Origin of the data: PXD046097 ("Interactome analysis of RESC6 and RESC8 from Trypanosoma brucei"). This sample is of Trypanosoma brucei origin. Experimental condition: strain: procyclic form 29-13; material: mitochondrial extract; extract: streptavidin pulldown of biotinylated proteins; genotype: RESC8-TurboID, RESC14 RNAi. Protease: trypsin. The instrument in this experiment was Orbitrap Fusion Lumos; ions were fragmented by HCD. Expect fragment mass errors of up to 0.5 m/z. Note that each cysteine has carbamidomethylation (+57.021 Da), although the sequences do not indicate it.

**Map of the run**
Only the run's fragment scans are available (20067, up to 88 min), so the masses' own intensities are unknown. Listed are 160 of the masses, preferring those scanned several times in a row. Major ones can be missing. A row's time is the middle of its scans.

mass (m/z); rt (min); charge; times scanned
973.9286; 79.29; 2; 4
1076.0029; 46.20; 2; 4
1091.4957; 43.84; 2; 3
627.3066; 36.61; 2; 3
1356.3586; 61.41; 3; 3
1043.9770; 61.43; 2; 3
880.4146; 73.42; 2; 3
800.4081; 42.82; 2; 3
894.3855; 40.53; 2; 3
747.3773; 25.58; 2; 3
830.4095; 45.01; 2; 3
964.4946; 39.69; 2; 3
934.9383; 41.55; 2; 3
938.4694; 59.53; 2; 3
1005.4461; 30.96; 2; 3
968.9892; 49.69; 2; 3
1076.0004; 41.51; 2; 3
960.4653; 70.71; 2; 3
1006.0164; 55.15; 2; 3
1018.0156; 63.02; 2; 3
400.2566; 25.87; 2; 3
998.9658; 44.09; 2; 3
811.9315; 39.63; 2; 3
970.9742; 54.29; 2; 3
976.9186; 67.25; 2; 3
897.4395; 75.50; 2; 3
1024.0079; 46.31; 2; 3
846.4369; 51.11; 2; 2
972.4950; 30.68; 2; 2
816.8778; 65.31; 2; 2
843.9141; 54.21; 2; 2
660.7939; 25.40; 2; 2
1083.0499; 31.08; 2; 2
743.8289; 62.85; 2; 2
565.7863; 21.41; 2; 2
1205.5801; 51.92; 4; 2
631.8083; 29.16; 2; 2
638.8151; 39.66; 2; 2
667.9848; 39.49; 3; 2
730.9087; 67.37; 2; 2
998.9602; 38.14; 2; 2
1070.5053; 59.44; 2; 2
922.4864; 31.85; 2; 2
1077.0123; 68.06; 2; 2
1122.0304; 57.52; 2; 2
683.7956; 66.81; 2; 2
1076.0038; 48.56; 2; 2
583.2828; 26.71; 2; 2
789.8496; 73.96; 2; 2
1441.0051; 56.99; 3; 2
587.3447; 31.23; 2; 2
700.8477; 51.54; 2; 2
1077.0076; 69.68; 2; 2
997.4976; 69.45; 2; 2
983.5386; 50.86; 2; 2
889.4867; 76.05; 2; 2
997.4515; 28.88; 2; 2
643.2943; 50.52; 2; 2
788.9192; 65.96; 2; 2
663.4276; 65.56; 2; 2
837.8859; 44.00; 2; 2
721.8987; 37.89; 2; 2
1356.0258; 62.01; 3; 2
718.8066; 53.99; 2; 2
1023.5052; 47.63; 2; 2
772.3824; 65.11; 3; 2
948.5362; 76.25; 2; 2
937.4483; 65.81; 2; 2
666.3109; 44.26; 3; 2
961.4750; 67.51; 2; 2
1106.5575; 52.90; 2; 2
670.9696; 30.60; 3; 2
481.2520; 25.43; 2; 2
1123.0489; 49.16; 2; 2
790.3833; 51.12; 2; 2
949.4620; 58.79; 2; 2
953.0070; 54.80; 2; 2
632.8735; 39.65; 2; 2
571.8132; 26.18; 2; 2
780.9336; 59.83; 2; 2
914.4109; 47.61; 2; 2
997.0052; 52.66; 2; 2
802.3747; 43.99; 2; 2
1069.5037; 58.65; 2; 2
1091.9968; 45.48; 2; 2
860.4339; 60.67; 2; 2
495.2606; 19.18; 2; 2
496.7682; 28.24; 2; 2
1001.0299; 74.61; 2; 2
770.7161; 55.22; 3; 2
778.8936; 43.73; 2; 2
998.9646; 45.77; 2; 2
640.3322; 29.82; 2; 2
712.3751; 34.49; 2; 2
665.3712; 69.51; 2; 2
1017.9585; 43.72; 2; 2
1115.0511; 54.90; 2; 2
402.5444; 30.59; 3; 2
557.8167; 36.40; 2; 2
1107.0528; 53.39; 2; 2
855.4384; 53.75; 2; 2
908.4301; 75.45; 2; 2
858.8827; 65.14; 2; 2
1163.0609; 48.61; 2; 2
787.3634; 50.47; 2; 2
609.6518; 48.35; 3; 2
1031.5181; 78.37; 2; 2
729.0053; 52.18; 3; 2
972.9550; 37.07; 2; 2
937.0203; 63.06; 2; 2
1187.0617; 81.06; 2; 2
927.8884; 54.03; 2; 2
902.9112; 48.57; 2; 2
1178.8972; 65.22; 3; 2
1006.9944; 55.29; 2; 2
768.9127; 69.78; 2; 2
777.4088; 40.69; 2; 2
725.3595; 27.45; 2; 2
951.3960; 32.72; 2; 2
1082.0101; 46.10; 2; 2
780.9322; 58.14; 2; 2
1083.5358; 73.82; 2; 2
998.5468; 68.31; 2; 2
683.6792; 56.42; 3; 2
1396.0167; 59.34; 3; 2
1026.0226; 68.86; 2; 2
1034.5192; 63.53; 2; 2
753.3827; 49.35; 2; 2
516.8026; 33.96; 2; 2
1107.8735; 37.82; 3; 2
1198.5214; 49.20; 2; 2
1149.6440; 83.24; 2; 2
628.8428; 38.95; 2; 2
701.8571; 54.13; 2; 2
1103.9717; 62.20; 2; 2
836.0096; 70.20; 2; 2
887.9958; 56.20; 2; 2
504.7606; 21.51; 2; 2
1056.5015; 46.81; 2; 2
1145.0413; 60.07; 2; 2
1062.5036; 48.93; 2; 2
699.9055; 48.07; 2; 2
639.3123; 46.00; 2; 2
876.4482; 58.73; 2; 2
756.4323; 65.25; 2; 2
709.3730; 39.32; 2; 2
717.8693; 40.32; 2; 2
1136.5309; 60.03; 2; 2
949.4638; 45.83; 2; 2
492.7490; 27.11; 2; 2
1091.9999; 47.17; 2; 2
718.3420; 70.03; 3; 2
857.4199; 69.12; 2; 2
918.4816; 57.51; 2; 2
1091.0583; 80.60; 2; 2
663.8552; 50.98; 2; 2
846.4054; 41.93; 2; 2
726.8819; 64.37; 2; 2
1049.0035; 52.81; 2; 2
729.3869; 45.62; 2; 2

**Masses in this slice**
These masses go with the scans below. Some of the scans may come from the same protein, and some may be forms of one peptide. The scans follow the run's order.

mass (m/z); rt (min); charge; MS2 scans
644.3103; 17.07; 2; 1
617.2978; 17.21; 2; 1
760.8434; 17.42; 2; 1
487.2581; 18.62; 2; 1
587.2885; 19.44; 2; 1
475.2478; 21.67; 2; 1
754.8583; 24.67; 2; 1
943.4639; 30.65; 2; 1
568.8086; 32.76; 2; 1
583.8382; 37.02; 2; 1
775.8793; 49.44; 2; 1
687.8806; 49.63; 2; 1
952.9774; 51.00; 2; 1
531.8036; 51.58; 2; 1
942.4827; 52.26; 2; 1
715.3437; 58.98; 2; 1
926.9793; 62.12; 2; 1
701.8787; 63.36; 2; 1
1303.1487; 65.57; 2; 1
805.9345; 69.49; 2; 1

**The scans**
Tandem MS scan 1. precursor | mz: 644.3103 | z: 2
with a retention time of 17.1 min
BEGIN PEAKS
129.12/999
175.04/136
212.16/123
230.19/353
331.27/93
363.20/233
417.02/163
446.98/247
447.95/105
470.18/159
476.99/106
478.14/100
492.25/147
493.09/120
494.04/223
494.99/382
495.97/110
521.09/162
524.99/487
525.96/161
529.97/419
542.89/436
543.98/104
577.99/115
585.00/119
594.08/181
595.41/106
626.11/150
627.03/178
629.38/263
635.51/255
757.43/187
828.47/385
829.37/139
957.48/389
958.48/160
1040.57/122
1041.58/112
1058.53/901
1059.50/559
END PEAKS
Best candidate: TKTEAQHEGMR, 99%
Interpreted peaks:
BEGIN PEAKS
129.12/999 "?"
175.04/136 "y(1)"
212.16/123 "b(2)-H2O"
230.19/353 "b(2)"
331.27/93 "b(3)"
363.20/233 "y(3)"
417.02/163 "?"
446.98/247 "?"
447.95/105 "?"
470.18/159 "?"
476.99/106 "?"
478.14/100 "?"
492.25/147 "y(4)"
493.09/120 "?"
494.04/223 "?"
494.99/382 "?"
495.97/110 "?"
521.09/162 "?"
524.99/487 "?"
525.96/161 "?"
529.97/419 "y(9)(2+)"
542.89/436 "?"
543.98/104 "?"
577.99/115 "?"
585.00/119 "y(10)-H2O(2+)"
594.08/181 "y(10)(2+)"
595.41/106 "?"
626.11/150 "?"
627.03/178 "?"
629.38/263 "y(5)"
635.51/255 "precursor-H2O(2+)"
757.43/187 "y(6)"
828.47/385 "y(7)"
829.37/139 "y(7) iso1"
957.48/389 "y(8)"
958.48/160 "y(8) iso1"
1040.57/122 "y(9)-H2O"
1041.58/112 "?"
1058.53/901 "y(9)"
1059.50/559 "y(9) iso1"
END PEAKS

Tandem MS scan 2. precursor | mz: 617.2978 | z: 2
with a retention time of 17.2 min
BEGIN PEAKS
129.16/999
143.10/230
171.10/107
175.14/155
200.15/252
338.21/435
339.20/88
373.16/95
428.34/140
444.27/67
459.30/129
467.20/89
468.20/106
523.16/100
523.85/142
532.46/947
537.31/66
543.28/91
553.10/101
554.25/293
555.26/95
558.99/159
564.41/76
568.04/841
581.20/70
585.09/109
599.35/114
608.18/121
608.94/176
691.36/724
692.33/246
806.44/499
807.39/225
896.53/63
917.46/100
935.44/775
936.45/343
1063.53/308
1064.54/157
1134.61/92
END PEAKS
Best candidate: VAKEDHSEYR, 99%
Interpreted peaks:
BEGIN PEAKS
129.16/999 "?"
143.10/230 "a(2)"
171.10/107 "b(2)"
175.14/155 "y(1)"
200.15/252 "?"
338.21/435 "y(2)"
339.20/88 "?"
373.16/95 "?"
428.34/140 "b(4)"
444.27/67 "?"
459.30/129 "y(7)-H2O(2+)"
467.20/89 "y(3)"
468.20/106 "y(7)(2+)"
523.16/100 "?"
523.85/142 "?"
532.46/947 "y(8)(2+)"
537.31/66 "y(4)-NH3"
543.28/91 "b(5)"
553.10/101 "?"
554.25/293 "y(4)"
555.26/95 "y(4) iso1"
558.99/159 "y(9)-H2O(2+)"
564.41/76 "?"
568.04/841 "y(9)(2+)"
581.20/70 "?"
585.09/109 "?"
599.35/114 "?"
608.18/121 "precursor-H2O(2+)"
608.94/176 "?"
691.36/724 "y(5)"
692.33/246 "y(5) iso1"
806.44/499 "y(6)"
807.39/225 "y(6) iso1"
896.53/63 "b(8)"
917.46/100 "y(7)-H2O"
935.44/775 "y(7)"
936.45/343 "y(7) iso1"
1063.53/308 "y(8)"
1064.54/157 "y(8) iso1"
1134.61/92 "y(9)"
END PEAKS

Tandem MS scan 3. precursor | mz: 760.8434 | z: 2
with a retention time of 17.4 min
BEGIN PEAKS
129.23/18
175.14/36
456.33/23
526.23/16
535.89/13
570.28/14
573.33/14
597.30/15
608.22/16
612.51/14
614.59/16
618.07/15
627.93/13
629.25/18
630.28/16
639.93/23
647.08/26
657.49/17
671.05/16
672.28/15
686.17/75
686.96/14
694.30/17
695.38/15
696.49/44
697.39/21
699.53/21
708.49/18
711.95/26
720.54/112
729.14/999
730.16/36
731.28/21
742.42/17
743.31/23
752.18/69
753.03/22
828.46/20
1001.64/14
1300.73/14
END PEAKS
Best candidate: RAVENEEM[+15.9949]QNER, 90%
Interpreted peaks:
BEGIN PEAKS
129.23/18 "?"
175.14/36 "y(1)"
456.33/23 "b(4)"
526.23/16 "?"
535.89/13 "?"
570.28/14 "?"
573.33/14 "?"
597.30/15 "?"
608.22/16 "?"
612.51/14 "?"
614.59/16 "?"
618.07/15 "?"
627.93/13 "?"
629.25/18 "?"
630.28/16 "?"
639.93/23 "?"
647.08/26 "?"
657.49/17 "?"
671.05/16 "?"
672.28/15 "?"
686.17/75 "?"
686.96/14 "?"
694.30/17 "?"
695.38/15 "?"
696.49/44 "?"
697.39/21 "?"
699.53/21 "b(6)"
708.49/18 "?"
711.95/26 "?"
720.54/112 "?"
729.14/999 "?"
730.16/36 "?"
731.28/21 "?"
742.42/17 "?"
743.31/23 "?"
752.18/69 "precursor-H2O(2+)"
753.03/22 "?"
828.46/20 "b(7)"
1001.64/14 "?"
1300.73/14 "?"
END PEAKS

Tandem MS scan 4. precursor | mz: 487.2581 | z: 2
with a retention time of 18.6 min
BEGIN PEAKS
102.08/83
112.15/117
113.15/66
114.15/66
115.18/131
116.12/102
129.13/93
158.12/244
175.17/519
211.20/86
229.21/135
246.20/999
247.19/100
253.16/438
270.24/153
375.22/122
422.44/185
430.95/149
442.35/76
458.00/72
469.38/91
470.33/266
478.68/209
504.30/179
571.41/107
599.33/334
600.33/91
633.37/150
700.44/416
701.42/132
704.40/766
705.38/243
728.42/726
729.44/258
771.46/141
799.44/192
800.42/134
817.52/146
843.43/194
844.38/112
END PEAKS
Best candidate: LRAEEEAR, 90%
Interpreted peaks:
BEGIN PEAKS
102.08/83 "?"
112.15/117 "?"
113.15/66 "?"
114.15/66 "?"
115.18/131 "?"
116.12/102 "?"
129.13/93 "?"
158.12/244 "y(1)-NH3"
175.17/519 "y(1)"
211.20/86 "?"
229.21/135 "y(2)-NH3"
246.20/999 "y(2)"
247.19/100 "?"
253.16/438 "?"
270.24/153 "b(2)"
375.22/122 "y(3)"
422.44/185 "?"
430.95/149 "y(7)(2+)"
442.35/76 "a(4)"
458.00/72 "?"
469.38/91 "?"
470.33/266 "b(4)"
478.68/209 "?"
504.30/179 "y(4)"
571.41/107 "a(5)"
599.33/334 "b(5)"
600.33/91 "b(5) iso1"
633.37/150 "y(5)"
700.44/416 "a(6)"
701.42/132 "?"
704.40/766 "y(6)"
705.38/243 "y(6) iso1"
728.42/726 "b(6)"
729.44/258 "b(6) iso1"
771.46/141 "a(7)"
799.44/192 "b(7)"
800.42/134 "?"
817.52/146 "?"
843.43/194 "y(7)-NH3"
844.38/112 "y(7)-NH3 iso1"
END PEAKS

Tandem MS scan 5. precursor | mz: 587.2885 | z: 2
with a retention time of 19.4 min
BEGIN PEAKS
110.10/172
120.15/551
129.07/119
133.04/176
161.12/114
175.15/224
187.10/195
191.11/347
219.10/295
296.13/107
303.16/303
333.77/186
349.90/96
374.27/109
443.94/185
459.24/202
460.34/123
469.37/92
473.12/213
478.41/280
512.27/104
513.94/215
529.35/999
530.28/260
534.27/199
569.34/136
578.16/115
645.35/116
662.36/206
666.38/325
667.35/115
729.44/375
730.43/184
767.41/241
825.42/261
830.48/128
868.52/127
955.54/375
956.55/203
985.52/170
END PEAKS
Best candidate: FASTTHPEQR, 99%
Interpreted peaks:
BEGIN PEAKS
110.10/172 "Imm-H"
120.15/551 "?"
129.07/119 "?"
133.04/176 "?"
161.12/114 "?"
175.15/224 "y(1)"
187.10/195 "?"
191.11/347 "a(2)"
219.10/295 "b(2)"
296.13/107 "?"
303.16/303 "y(2)"
333.77/186 "y(5)(2+)"
349.90/96 "?"
374.27/109 "?"
443.94/185 "?"
459.24/202 "?"
460.34/123 "?"
469.37/92 "y(8)-H2O(2+)"
473.12/213 "?"
478.41/280 "y(8)(2+)"
512.27/104 "y(4)-NH3"
513.94/215 "y(9)(2+)"
529.35/999 "y(4)"
530.28/260 "y(4) iso1"
534.27/199 "?"
569.34/136 "?"
578.16/115 "precursor-H2O(2+)"
645.35/116 "b(6)"
662.36/206 "?"
666.38/325 "y(5)"
667.35/115 "y(5) iso1"
729.44/375 "?"
730.43/184 "?"
767.41/241 "y(6)"
825.42/261 "?"
830.48/128 "?"
868.52/127 "y(7)"
955.54/375 "y(8)"
956.55/203 "y(8) iso1"
985.52/170 "?"
END PEAKS

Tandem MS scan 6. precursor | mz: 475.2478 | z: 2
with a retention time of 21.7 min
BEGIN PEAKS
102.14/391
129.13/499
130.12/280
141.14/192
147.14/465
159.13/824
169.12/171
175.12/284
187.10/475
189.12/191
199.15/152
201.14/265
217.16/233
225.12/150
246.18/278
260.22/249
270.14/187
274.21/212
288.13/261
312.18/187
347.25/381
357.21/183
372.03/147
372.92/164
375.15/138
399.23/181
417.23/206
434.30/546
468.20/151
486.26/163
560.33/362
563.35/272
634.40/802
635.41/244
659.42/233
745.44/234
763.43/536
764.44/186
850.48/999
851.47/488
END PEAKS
Best candidate: VSEAESSIK, 99%
Interpreted peaks:
BEGIN PEAKS
102.14/391 "?"
129.13/499 "y(1)-H2O"
130.12/280 "?"
141.14/192 "?"
147.14/465 "y(1)"
159.13/824 "a(2)"
169.12/171 "b(2)-H2O"
175.12/284 "?"
187.10/475 "b(2)"
189.12/191 "?"
199.15/152 "?"
201.14/265 "?"
217.16/233 "?"
225.12/150 "?"
246.18/278 "?"
260.22/249 "y(2)"
270.14/187 "?"
274.21/212 "?"
288.13/261 "a(3)"
312.18/187 "?"
347.25/381 "y(3)"
357.21/183 "?"
372.03/147 "?"
372.92/164 "?"
375.15/138 "?"
399.23/181 "?"
417.23/206 "?"
434.30/546 "y(4)"
468.20/151 "?"
486.26/163 "?"
560.33/362 "?"
563.35/272 "y(5)"
634.40/802 "y(6)"
635.41/244 "y(6) iso1"
659.42/233 "?"
745.44/234 "y(7)-H2O"
763.43/536 "y(7)"
764.44/186 "y(7) iso1"
850.48/999 "y(8)"
851.47/488 "y(8) iso1"
END PEAKS

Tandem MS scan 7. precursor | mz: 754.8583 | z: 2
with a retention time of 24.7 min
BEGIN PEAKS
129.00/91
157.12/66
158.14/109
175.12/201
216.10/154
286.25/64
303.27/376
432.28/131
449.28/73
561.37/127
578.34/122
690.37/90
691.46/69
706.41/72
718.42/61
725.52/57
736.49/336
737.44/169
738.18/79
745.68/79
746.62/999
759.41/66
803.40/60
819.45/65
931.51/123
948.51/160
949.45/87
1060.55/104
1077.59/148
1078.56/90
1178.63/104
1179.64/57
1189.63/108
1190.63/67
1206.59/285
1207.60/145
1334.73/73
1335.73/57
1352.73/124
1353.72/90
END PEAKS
Best candidate: RYEEQLEEEQR, 99%
Interpreted peaks:
BEGIN PEAKS
129.00/91 "?"
157.12/66 "y(1)-H2O"
158.14/109 "y(1)-NH3"
175.12/201 "y(1)"
216.10/154 "?"
286.25/64 "y(2)-NH3"
303.27/376 "y(2)"
432.28/131 "y(3) or b(3)-NH3"
449.28/73 "b(3)"
561.37/127 "y(4)"
578.34/122 "b(4)"
690.37/90 "y(5)"
691.46/69 "?"
706.41/72 "b(5)"
718.42/61 "?"
725.52/57 "?"
736.49/336 "?"
737.44/169 "?"
738.18/79 "?"
745.68/79 "?"
746.62/999 "?"
759.41/66 "?"
803.40/60 "y(6)"
819.45/65 "b(6)"
931.51/123 "y(7)"
948.51/160 "b(7)"
949.45/87 "b(7) iso1"
1060.55/104 "y(8)"
1077.59/148 "b(8)"
1078.56/90 "b(8) iso1"
1178.63/104 "a(9)"
1179.64/57 "?"
1189.63/108 "y(9)"
1190.63/67 "y(9) iso1"
1206.59/285 "b(9)"
1207.60/145 "b(9) iso1"
1334.73/73 "?"
1335.73/57 "?"
1352.73/124 "y(10)"
1353.72/90 "y(10) iso1"
END PEAKS

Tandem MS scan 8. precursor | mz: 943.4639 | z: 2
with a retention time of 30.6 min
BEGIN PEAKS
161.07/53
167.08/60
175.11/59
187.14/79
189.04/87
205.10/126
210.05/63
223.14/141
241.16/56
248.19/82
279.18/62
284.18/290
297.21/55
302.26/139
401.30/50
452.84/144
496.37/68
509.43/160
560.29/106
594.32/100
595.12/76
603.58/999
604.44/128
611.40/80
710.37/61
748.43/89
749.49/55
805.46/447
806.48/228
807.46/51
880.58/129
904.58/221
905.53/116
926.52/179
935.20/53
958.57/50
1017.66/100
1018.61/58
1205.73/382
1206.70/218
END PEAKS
Best candidate: no reliable match

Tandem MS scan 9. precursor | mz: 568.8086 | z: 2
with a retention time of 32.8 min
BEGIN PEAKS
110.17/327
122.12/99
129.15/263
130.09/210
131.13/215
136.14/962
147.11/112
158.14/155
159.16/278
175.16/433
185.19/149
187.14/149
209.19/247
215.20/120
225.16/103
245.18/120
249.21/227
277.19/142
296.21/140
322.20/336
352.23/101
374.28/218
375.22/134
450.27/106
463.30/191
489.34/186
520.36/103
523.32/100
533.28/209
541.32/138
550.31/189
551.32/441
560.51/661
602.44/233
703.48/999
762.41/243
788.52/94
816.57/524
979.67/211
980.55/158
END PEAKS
Best candidate: RAYEIEISR, 98%
Interpreted peaks:
BEGIN PEAKS
110.17/327 "?"
122.12/99 "?"
129.15/263 "a(1)"
130.09/210 "?"
131.13/215 "?"
136.14/962 "Imm-Y"
147.11/112 "?"
158.14/155 "y(1)-NH3"
159.16/278 "?"
175.16/433 "y(1)"
185.19/149 "?"
187.14/149 "?"
209.19/247 "?"
215.20/120 "?"
225.16/103 "?"
245.18/120 "y(2)-NH3"
249.21/227 "?"
277.19/142 "?"
296.21/140 "?"
322.20/336 "?"
352.23/101 "?"
374.28/218 "b(3)-NH3"
375.22/134 "?"
450.27/106 "?"
463.30/191 "?"
489.34/186 "?"
520.36/103 "b(4)"
523.32/100 "?"
533.28/209 "?"
541.32/138 "?"
550.31/189 "?"
551.32/441 "?"
560.51/661 "?"
602.44/233 "?"
703.48/999 "?"
762.41/243 "b(6)"
788.52/94 "?"
816.57/524 "?"
979.67/211 "?"
980.55/158 "?"
END PEAKS

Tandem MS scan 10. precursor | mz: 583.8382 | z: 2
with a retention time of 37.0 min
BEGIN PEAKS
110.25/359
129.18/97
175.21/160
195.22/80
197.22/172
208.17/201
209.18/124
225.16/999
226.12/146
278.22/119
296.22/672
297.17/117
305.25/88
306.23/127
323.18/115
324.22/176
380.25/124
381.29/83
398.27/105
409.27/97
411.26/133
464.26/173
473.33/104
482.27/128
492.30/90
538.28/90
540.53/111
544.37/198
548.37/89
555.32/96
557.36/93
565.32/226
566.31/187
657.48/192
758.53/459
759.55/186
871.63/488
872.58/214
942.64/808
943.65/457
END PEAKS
Best candidate: SHALTIAGLQR, 99%
Interpreted peaks:
BEGIN PEAKS
110.25/359 "Imm-H"
129.18/97 "?"
175.21/160 "y(1)"
195.22/80 "?"
197.22/172 "a(2)"
208.17/201 "b(2)-NH3"
209.18/124 "?"
225.16/999 "b(2)"
226.12/146 "?"
278.22/119 "b(3)-H2O"
296.22/672 "b(3)"
297.17/117 "?"
305.25/88 "?"
306.23/127 "?"
323.18/115 "?"
324.22/176 "?"
380.25/124 "?"
381.29/83 "?"
398.27/105 "y(3)-H2O"
409.27/97 "b(4)"
411.26/133 "?"
464.26/173 "?"
473.33/104 "y(4)"
482.27/128 "?"
492.30/90 "b(5)-H2O"
538.28/90 "?"
540.53/111 "y(10)(2+)"
544.37/198 "y(5)"
548.37/89 "?"
555.32/96 "?"
557.36/93 "?"
565.32/226 "?"
566.31/187 "?"
657.48/192 "y(6)"
758.53/459 "y(7)"
759.55/186 "y(7) iso1"
871.63/488 "y(8)"
872.58/214 "y(8) iso1"
942.64/808 "y(9)"
943.65/457 "y(9) iso1"
END PEAKS

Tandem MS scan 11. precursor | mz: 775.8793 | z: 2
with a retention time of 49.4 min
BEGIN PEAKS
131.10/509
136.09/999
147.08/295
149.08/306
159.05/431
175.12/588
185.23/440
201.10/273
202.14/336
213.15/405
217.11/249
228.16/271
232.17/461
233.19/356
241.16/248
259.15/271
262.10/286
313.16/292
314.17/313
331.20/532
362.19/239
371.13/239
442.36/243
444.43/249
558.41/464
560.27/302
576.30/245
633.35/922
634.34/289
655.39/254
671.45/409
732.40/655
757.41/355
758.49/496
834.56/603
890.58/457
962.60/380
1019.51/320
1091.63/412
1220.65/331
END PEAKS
Best candidate: NSEEEQYLNLVGR, 99%
Interpreted peaks:
BEGIN PEAKS
131.10/509 "?"
136.09/999 "Imm-Y"
147.08/295 "?"
149.08/306 "?"
159.05/431 "?"
175.12/588 "y(1)"
185.23/440 "?"
201.10/273 "?"
202.14/336 "b(2)"
213.15/405 "?"
217.11/249 "?"
228.16/271 "?"
232.17/461 "y(2)"
233.19/356 "?"
241.16/248 "?"
259.15/271 "?"
262.10/286 "?"
313.16/292 "b(3)-H2O"
314.17/313 "b(3)-NH3"
331.20/532 "b(3) or y(3)"
362.19/239 "?"
371.13/239 "?"
442.36/243 "?"
444.43/249 "y(4)"
558.41/464 "y(5)"
560.27/302 "?"
576.30/245 "?"
633.35/922 "?"
634.34/289 "?"
655.39/254 "?"
671.45/409 "y(6)"
732.40/655 "?"
757.41/355 "?"
758.49/496 "?"
834.56/603 "y(7)"
890.58/457 "?"
962.60/380 "y(8)"
1019.51/320 "?"
1091.63/412 "y(9)"
1220.65/331 "y(10)"
END PEAKS

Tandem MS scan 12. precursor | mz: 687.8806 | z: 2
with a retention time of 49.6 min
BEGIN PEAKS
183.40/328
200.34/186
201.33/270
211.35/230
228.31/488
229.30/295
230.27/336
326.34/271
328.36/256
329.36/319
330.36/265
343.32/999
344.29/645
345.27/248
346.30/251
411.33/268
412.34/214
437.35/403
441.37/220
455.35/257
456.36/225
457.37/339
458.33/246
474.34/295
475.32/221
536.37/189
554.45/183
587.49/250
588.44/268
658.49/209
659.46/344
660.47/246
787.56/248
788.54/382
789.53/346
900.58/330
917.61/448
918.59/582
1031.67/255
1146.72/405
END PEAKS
Best candidate: ITFLNAQIANNR, 90%
Interpreted peaks:
BEGIN PEAKS
183.40/328 "?"
200.34/186 "?"
201.33/270 "?"
211.35/230 "?"
228.31/488 "?"
229.30/295 "?"
230.27/336 "?"
326.34/271 "?"
328.36/256 "?"
329.36/319 "?"
330.36/265 "?"
343.32/999 "?"
344.29/645 "?"
345.27/248 "?"
346.30/251 "?"
411.33/268 "?"
412.34/214 "?"
437.35/403 "?"
441.37/220 "?"
455.35/257 "?"
456.36/225 "?"
457.37/339 "b(4)-H2O"
458.33/246 "?"
474.34/295 "y(4)"
475.32/221 "?"
536.37/189 "?"
554.45/183 "?"
587.49/250 "y(5)"
588.44/268 "?"
658.49/209 "?"
659.46/344 "?"
660.47/246 "?"
787.56/248 "?"
788.54/382 "b(7)"
789.53/346 "?"
900.58/330 "y(8)"
917.61/448 "?"
918.59/582 "?"
1031.67/255 "?"
1146.72/405 "?"
END PEAKS

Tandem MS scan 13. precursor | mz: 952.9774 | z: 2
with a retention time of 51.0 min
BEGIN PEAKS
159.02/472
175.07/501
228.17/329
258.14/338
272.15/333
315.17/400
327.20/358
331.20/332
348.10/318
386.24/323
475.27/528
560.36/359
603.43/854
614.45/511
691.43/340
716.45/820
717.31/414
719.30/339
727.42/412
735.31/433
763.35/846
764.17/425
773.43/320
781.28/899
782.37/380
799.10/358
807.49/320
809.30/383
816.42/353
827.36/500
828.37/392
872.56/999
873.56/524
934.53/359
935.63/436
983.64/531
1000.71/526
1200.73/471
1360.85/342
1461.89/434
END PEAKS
Best candidate: ASGVETCSIQGVLGAAEQK, 99%
Interpreted peaks:
BEGIN PEAKS
159.02/472 "b(2)"
175.07/501 "?"
228.17/329 "?"
258.14/338 "?"
272.15/333 "?"
315.17/400 "b(4)"
327.20/358 "?"
331.20/332 "?"
348.10/318 "?"
386.24/323 "?"
475.27/528 "y(4)"
560.36/359 "?"
603.43/854 "y(6)"
614.45/511 "?"
691.43/340 "?"
716.45/820 "y(7)"
717.31/414 "y(7) iso1"
719.30/339 "?"
727.42/412 "?"
735.31/433 "?"
763.35/846 "?"
764.17/425 "?"
773.43/320 "?"
781.28/899 "?"
782.37/380 "?"
799.10/358 "?"
807.49/320 "?"
809.30/383 "?"
816.42/353 "?"
827.36/500 "?"
828.37/392 "?"
872.56/999 "y(9)"
873.56/524 "y(9) iso1"
934.53/359 "?"
935.63/436 "?"
983.64/531 "?"
1000.71/526 "y(10)"
1200.73/471 "y(12)"
1360.85/342 "y(13)"
1461.89/434 "y(14)"
END PEAKS

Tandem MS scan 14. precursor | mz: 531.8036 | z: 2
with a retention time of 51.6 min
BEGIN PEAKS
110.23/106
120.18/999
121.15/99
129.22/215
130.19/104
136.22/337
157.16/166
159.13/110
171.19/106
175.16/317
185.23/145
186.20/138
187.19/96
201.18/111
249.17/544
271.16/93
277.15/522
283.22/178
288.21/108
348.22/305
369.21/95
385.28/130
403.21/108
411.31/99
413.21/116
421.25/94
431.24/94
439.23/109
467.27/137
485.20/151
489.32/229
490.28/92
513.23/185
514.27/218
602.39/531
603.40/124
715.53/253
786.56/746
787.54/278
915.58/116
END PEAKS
Best candidate: FEAILSNLR, 99%
Interpreted peaks:
BEGIN PEAKS
110.23/106 "?"
120.18/999 "?"
121.15/99 "?"
129.22/215 "?"
130.19/104 "?"
136.22/337 "?"
157.16/166 "y(1)-H2O"
159.13/110 "?"
171.19/106 "?"
175.16/317 "y(1)"
185.23/145 "?"
186.20/138 "?"
187.19/96 "?"
201.18/111 "?"
249.17/544 "a(2)"
271.16/93 "y(2)-NH3"
277.15/522 "b(2)"
283.22/178 "?"
288.21/108 "y(2)"
348.22/305 "b(3)"
369.21/95 "?"
385.28/130 "y(3)-NH3"
403.21/108 "?"
411.31/99 "?"
413.21/116 "?"
421.25/94 "?"
431.24/94 "?"
439.23/109 "?"
467.27/137 "?"
485.20/151 "?"
489.32/229 "y(4)"
490.28/92 "y(4) iso1"
513.23/185 "?"
514.27/218 "?"
602.39/531 "y(5)"
603.40/124 "y(5) iso1"
715.53/253 "y(6)"
786.56/746 "y(7)"
787.54/278 "y(7) iso1"
915.58/116 "y(8)"
END PEAKS

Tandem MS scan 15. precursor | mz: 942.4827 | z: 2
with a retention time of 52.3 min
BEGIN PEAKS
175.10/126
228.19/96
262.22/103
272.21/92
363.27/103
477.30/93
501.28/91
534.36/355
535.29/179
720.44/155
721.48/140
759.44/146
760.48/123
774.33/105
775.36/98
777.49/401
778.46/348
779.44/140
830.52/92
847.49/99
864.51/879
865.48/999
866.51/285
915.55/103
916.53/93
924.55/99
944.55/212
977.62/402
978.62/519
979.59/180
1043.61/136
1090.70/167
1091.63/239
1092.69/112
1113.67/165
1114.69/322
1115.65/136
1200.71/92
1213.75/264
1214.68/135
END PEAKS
Best candidate: AEAANDVVAVNGGLEDALR, 90%
Interpreted peaks:
BEGIN PEAKS
175.10/126 "y(1)"
228.19/96 "?"
262.22/103 "?"
272.21/92 "b(3)"
363.27/103 "?"
477.30/93 "?"
501.28/91 "?"
534.36/355 "?"
535.29/179 "?"
720.44/155 "?"
721.48/140 "?"
759.44/146 "?"
760.48/123 "?"
774.33/105 "?"
775.36/98 "?"
777.49/401 "?"
778.46/348 "?"
779.44/140 "?"
830.52/92 "y(8)"
847.49/99 "?"
864.51/879 "?"
865.48/999 "?"
866.51/285 "?"
915.55/103 "?"
916.53/93 "?"
924.55/99 "?"
944.55/212 "y(9)"
977.62/402 "?"
978.62/519 "?"
979.59/180 "?"
1043.61/136 "y(10)"
1090.70/167 "?"
1091.63/239 "?"
1092.69/112 "?"
1113.67/165 "?"
1114.69/322 "y(11)"
1115.65/136 "y(11) iso1"
1200.71/92 "?"
1213.75/264 "y(12)"
1214.68/135 "y(12) iso1"
END PEAKS

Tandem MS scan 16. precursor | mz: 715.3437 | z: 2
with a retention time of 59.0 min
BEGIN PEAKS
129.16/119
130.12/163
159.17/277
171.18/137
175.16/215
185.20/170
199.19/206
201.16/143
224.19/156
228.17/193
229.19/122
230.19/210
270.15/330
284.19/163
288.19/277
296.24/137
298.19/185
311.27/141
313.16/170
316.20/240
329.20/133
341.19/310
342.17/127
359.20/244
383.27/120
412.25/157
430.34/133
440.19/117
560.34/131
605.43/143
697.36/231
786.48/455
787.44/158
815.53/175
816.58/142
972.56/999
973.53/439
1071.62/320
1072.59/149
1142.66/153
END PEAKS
Best candidate: ESAAVWATYFER, 99%
Interpreted peaks:
BEGIN PEAKS
129.16/119 "?"
130.12/163 "?"
159.17/277 "Imm-W"
171.18/137 "?"
175.16/215 "y(1)"
185.20/170 "?"
199.19/206 "b(2)-H2O"
201.16/143 "?"
224.19/156 "?"
228.17/193 "?"
229.19/122 "?"
230.19/210 "?"
270.15/330 "b(3)-H2O"
284.19/163 "?"
288.19/277 "b(3)"
296.24/137 "?"
298.19/185 "?"
311.27/141 "?"
313.16/170 "?"
316.20/240 "?"
329.20/133 "?"
341.19/310 "b(4)-H2O"
342.17/127 "?"
359.20/244 "b(4)"
383.27/120 "?"
412.25/157 "?"
430.34/133 "a(5)"
440.19/117 "?"
560.34/131 "?"
605.43/143 "?"
697.36/231 "b(7)-H2O or y(5)-H2O"
786.48/455 "y(6)"
787.44/158 "y(6) iso1"
815.53/175 "?"
816.58/142 "?"
972.56/999 "y(7)"
973.53/439 "y(7) iso1"
1071.62/320 "y(8)"
1072.59/149 "y(8) iso1"
1142.66/153 "y(9)"
END PEAKS

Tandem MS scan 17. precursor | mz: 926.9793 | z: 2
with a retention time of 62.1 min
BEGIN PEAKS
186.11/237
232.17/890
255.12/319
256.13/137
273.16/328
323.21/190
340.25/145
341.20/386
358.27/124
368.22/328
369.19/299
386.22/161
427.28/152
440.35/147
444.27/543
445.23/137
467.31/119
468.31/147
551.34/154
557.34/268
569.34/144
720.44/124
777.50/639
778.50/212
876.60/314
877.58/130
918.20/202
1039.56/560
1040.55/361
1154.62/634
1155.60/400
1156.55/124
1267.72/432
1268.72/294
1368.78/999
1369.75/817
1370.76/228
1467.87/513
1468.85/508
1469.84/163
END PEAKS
Best candidate: QGSIVTLDYVGYLPDGR, 99%
Interpreted peaks:
BEGIN PEAKS
186.11/237 "b(2)"
232.17/890 "y(2)"
255.12/319 "b(3)-H2O"
256.13/137 "?"
273.16/328 "b(3)"
323.21/190 "?"
340.25/145 "?"
341.20/386 "?"
358.27/124 "a(4)"
368.22/328 "b(4)-H2O"
369.19/299 "?"
386.22/161 "b(4)"
427.28/152 "y(4)-NH3"
440.35/147 "?"
444.27/543 "y(4)"
445.23/137 "y(4) iso1"
467.31/119 "b(5)-H2O"
468.31/147 "b(5)-NH3"
551.34/154 "?"
557.34/268 "y(5)"
569.34/144 "b(6)-NH3"
720.44/124 "y(6)"
777.50/639 "y(7)"
778.50/212 "y(7) iso1"
876.60/314 "y(8)"
877.58/130 "y(8) iso1"
918.20/202 "precursor-H2O(2+)"
1039.56/560 "y(9)"
1040.55/361 "y(9) iso1"
1154.62/634 "y(10)"
1155.60/400 "y(10) iso1"
1156.55/124 "?"
1267.72/432 "y(11)"
1268.72/294 "y(11) iso1"
1368.78/999 "y(12)"
1369.75/817 "y(12) iso1"
1370.76/228 "?"
1467.87/513 "y(13)"
1468.85/508 "y(13) iso1"
1469.84/163 "?"
END PEAKS

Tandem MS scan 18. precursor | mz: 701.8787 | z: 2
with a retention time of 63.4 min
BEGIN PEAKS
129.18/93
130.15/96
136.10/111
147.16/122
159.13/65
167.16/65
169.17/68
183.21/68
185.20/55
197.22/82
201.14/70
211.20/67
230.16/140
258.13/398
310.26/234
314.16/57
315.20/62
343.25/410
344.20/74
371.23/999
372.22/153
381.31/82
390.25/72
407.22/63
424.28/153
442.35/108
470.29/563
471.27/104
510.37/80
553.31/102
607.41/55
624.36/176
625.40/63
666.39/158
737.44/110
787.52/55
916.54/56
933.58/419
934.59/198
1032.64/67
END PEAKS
Best candidate: unknown

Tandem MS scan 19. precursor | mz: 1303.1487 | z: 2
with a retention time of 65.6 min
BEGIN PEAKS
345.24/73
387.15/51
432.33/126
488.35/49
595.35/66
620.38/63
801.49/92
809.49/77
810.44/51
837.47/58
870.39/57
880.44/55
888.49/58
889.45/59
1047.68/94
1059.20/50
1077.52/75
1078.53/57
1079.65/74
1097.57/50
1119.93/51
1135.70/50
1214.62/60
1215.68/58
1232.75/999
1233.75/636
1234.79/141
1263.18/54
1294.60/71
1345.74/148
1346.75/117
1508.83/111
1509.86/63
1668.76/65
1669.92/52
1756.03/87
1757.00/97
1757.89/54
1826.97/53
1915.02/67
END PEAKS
Best candidate: GLVSFTSSASCYLPGPTATLYSPTK, 99%
Interpreted peaks:
BEGIN PEAKS
345.24/73 "y(3)"
387.15/51 "?"
432.33/126 "y(4)"
488.35/49 "?"
595.35/66 "y(5)"
620.38/63 "?"
801.49/92 "?"
809.49/77 "y(7)"
810.44/51 "y(7) iso1"
837.47/58 "?"
870.39/57 "?"
880.44/55 "y(8)"
888.49/58 "?"
889.45/59 "?"
1047.68/94 "?"
1059.20/50 "?"
1077.52/75 "?"
1078.53/57 "?"
1079.65/74 "b(11)-H2O"
1097.57/50 "b(11)"
1119.93/51 "?"
1135.70/50 "y(11)"
1214.62/60 "y(12)-H2O"
1215.68/58 "?"
1232.75/999 "y(12)"
1233.75/636 "y(12) iso1"
1234.79/141 "?"
1263.18/54 "?"
1294.60/71 "?"
1345.74/148 "y(13)"
1346.75/117 "y(13) iso1"
1508.83/111 "y(14)"
1509.86/63 "?"
1668.76/65 "y(15)"
1669.92/52 "y(15) iso1"
1756.03/87 "y(16)"
1757.00/97 "y(16) iso1"
1757.89/54 "?"
1826.97/53 "y(17)"
1915.02/67 "?"
END PEAKS

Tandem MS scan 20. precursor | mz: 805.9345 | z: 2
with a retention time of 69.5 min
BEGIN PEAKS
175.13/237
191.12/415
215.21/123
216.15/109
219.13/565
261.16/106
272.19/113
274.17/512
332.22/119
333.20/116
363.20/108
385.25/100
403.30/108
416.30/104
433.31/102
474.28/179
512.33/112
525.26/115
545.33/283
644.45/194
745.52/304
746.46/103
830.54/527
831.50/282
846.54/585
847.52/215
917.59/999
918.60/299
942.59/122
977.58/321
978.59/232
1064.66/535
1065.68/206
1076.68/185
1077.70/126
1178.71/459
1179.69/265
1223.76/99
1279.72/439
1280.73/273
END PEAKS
Best candidate: AFLTNFATTVAAEVR, 99%
Interpreted peaks:
BEGIN PEAKS
175.13/237 "y(1)"
191.12/415 "a(2)"
215.21/123 "?"
216.15/109 "?"
219.13/565 "b(2)"
261.16/106 "?"
272.19/113 "?"
274.17/512 "y(2)"
332.22/119 "b(3)"
333.20/116 "?"
363.20/108 "?"
385.25/100 "y(3)-H2O"
403.30/108 "y(3)"
416.30/104 "b(4)-NH3"
433.31/102 "b(4)"
474.28/179 "y(4)"
512.33/112 "?"
525.26/115 "?"
545.33/283 "y(5)"
644.45/194 "y(6)"
745.52/304 "y(7)"
746.46/103 "y(7) iso1"
830.54/527 "?"
831.50/282 "?"
846.54/585 "y(8)"
847.52/215 "y(8) iso1"
917.59/999 "y(9)"
918.60/299 "y(9) iso1"
942.59/122 "?"
977.58/321 "?"
978.59/232 "?"
1064.66/535 "y(10)"
1065.68/206 "y(10) iso1"
1076.68/185 "?"
1077.70/126 "?"
1178.71/459 "y(11)"
1179.69/265 "y(11) iso1"
1223.76/99 "?"
1279.72/439 "y(12)"
1280.73/273 "y(12) iso1"
END PEAKS

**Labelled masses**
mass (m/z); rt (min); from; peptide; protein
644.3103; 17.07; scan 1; TKTEAQHEGMR; Tb07.29K4.130
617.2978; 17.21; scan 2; VAKEDHSEYR; Tb05.45E22.830
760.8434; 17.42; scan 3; RAVENEEM[+15.9949]QNER; Tb05.45E22.830
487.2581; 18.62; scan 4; LRAEEEAR; -
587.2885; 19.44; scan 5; FASTTHPEQR; Tb07.13M20.300
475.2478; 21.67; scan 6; VSEAESSIK; 40S ribosomal protein S4 (Q386F2)
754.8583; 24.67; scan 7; RYEEQLEEEQR; Tb05.45E22.830
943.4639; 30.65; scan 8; not assigned; -
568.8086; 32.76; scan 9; RAYEIEISR; Tb05.45E22.830
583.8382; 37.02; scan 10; SHALTIAGLQR; Tb05.45E22.830
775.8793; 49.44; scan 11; NSEEEQYLNLVGR; Bifunctional dihydrofolate reductase-thymidylate synthase (Q27783)
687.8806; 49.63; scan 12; ITFLNAQIANNR; Tb05.45E22.830
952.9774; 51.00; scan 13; ASGVETCSIQGVLGAAEQK; Tb05.29K2.610
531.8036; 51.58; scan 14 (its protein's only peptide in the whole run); FEAILSNLR; Uncharacterized protein (Q382K9) (rests on one peptide)
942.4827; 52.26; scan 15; AEAANDVVAVNGGLEDALR; Bifunctional dihydrofolate reductase-thymidylate synthase (Q27783)
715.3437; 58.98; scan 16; ESAAVWATYFER; Tb07.13M20.300
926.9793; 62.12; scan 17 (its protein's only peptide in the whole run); QGSIVTLDYVGYLPDGR; Tb07.28B13.650 (rests on one peptide)
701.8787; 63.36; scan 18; not assigned; -
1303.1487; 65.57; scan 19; GLVSFTSSASCYLPGPTATLYSPTK; Short-chain dehydrogenase, putative (Q389B9)
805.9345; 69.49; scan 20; AFLTNFATTVAAEVR; Short-chain dehydrogenase, putative (Q389B9)

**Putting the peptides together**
- Scans 2, 3, 7, 9, 10 and 12: 6 peptides of Paraflagellar rod component Par4, putative (Tb05.45E22.830, Q57Z01). These scans cover residues 160-169, 185-195, 238-248, 317-328, 367-378 and 393-401 of its 579 residues.
- Scans 5 and 16: 2 peptides of Uncharacterized protein (Tb07.13M20.300, Q57YB5). These scans cover residues 131-142 and 1129-1138 of its 1165 residues.
- Scans 11 and 15: 2 peptides of Bifunctional dihydrofolate reductase-thymidylate synthase (Q27783). These scans cover residues 125-143 and 240-252 of its 527 residues.
- Scans 19 and 20: 2 peptides of Short-chain dehydrogenase, putative (Tb10.389.1500, Q389B9). These scans cover residues 182-221 of its 327 residues.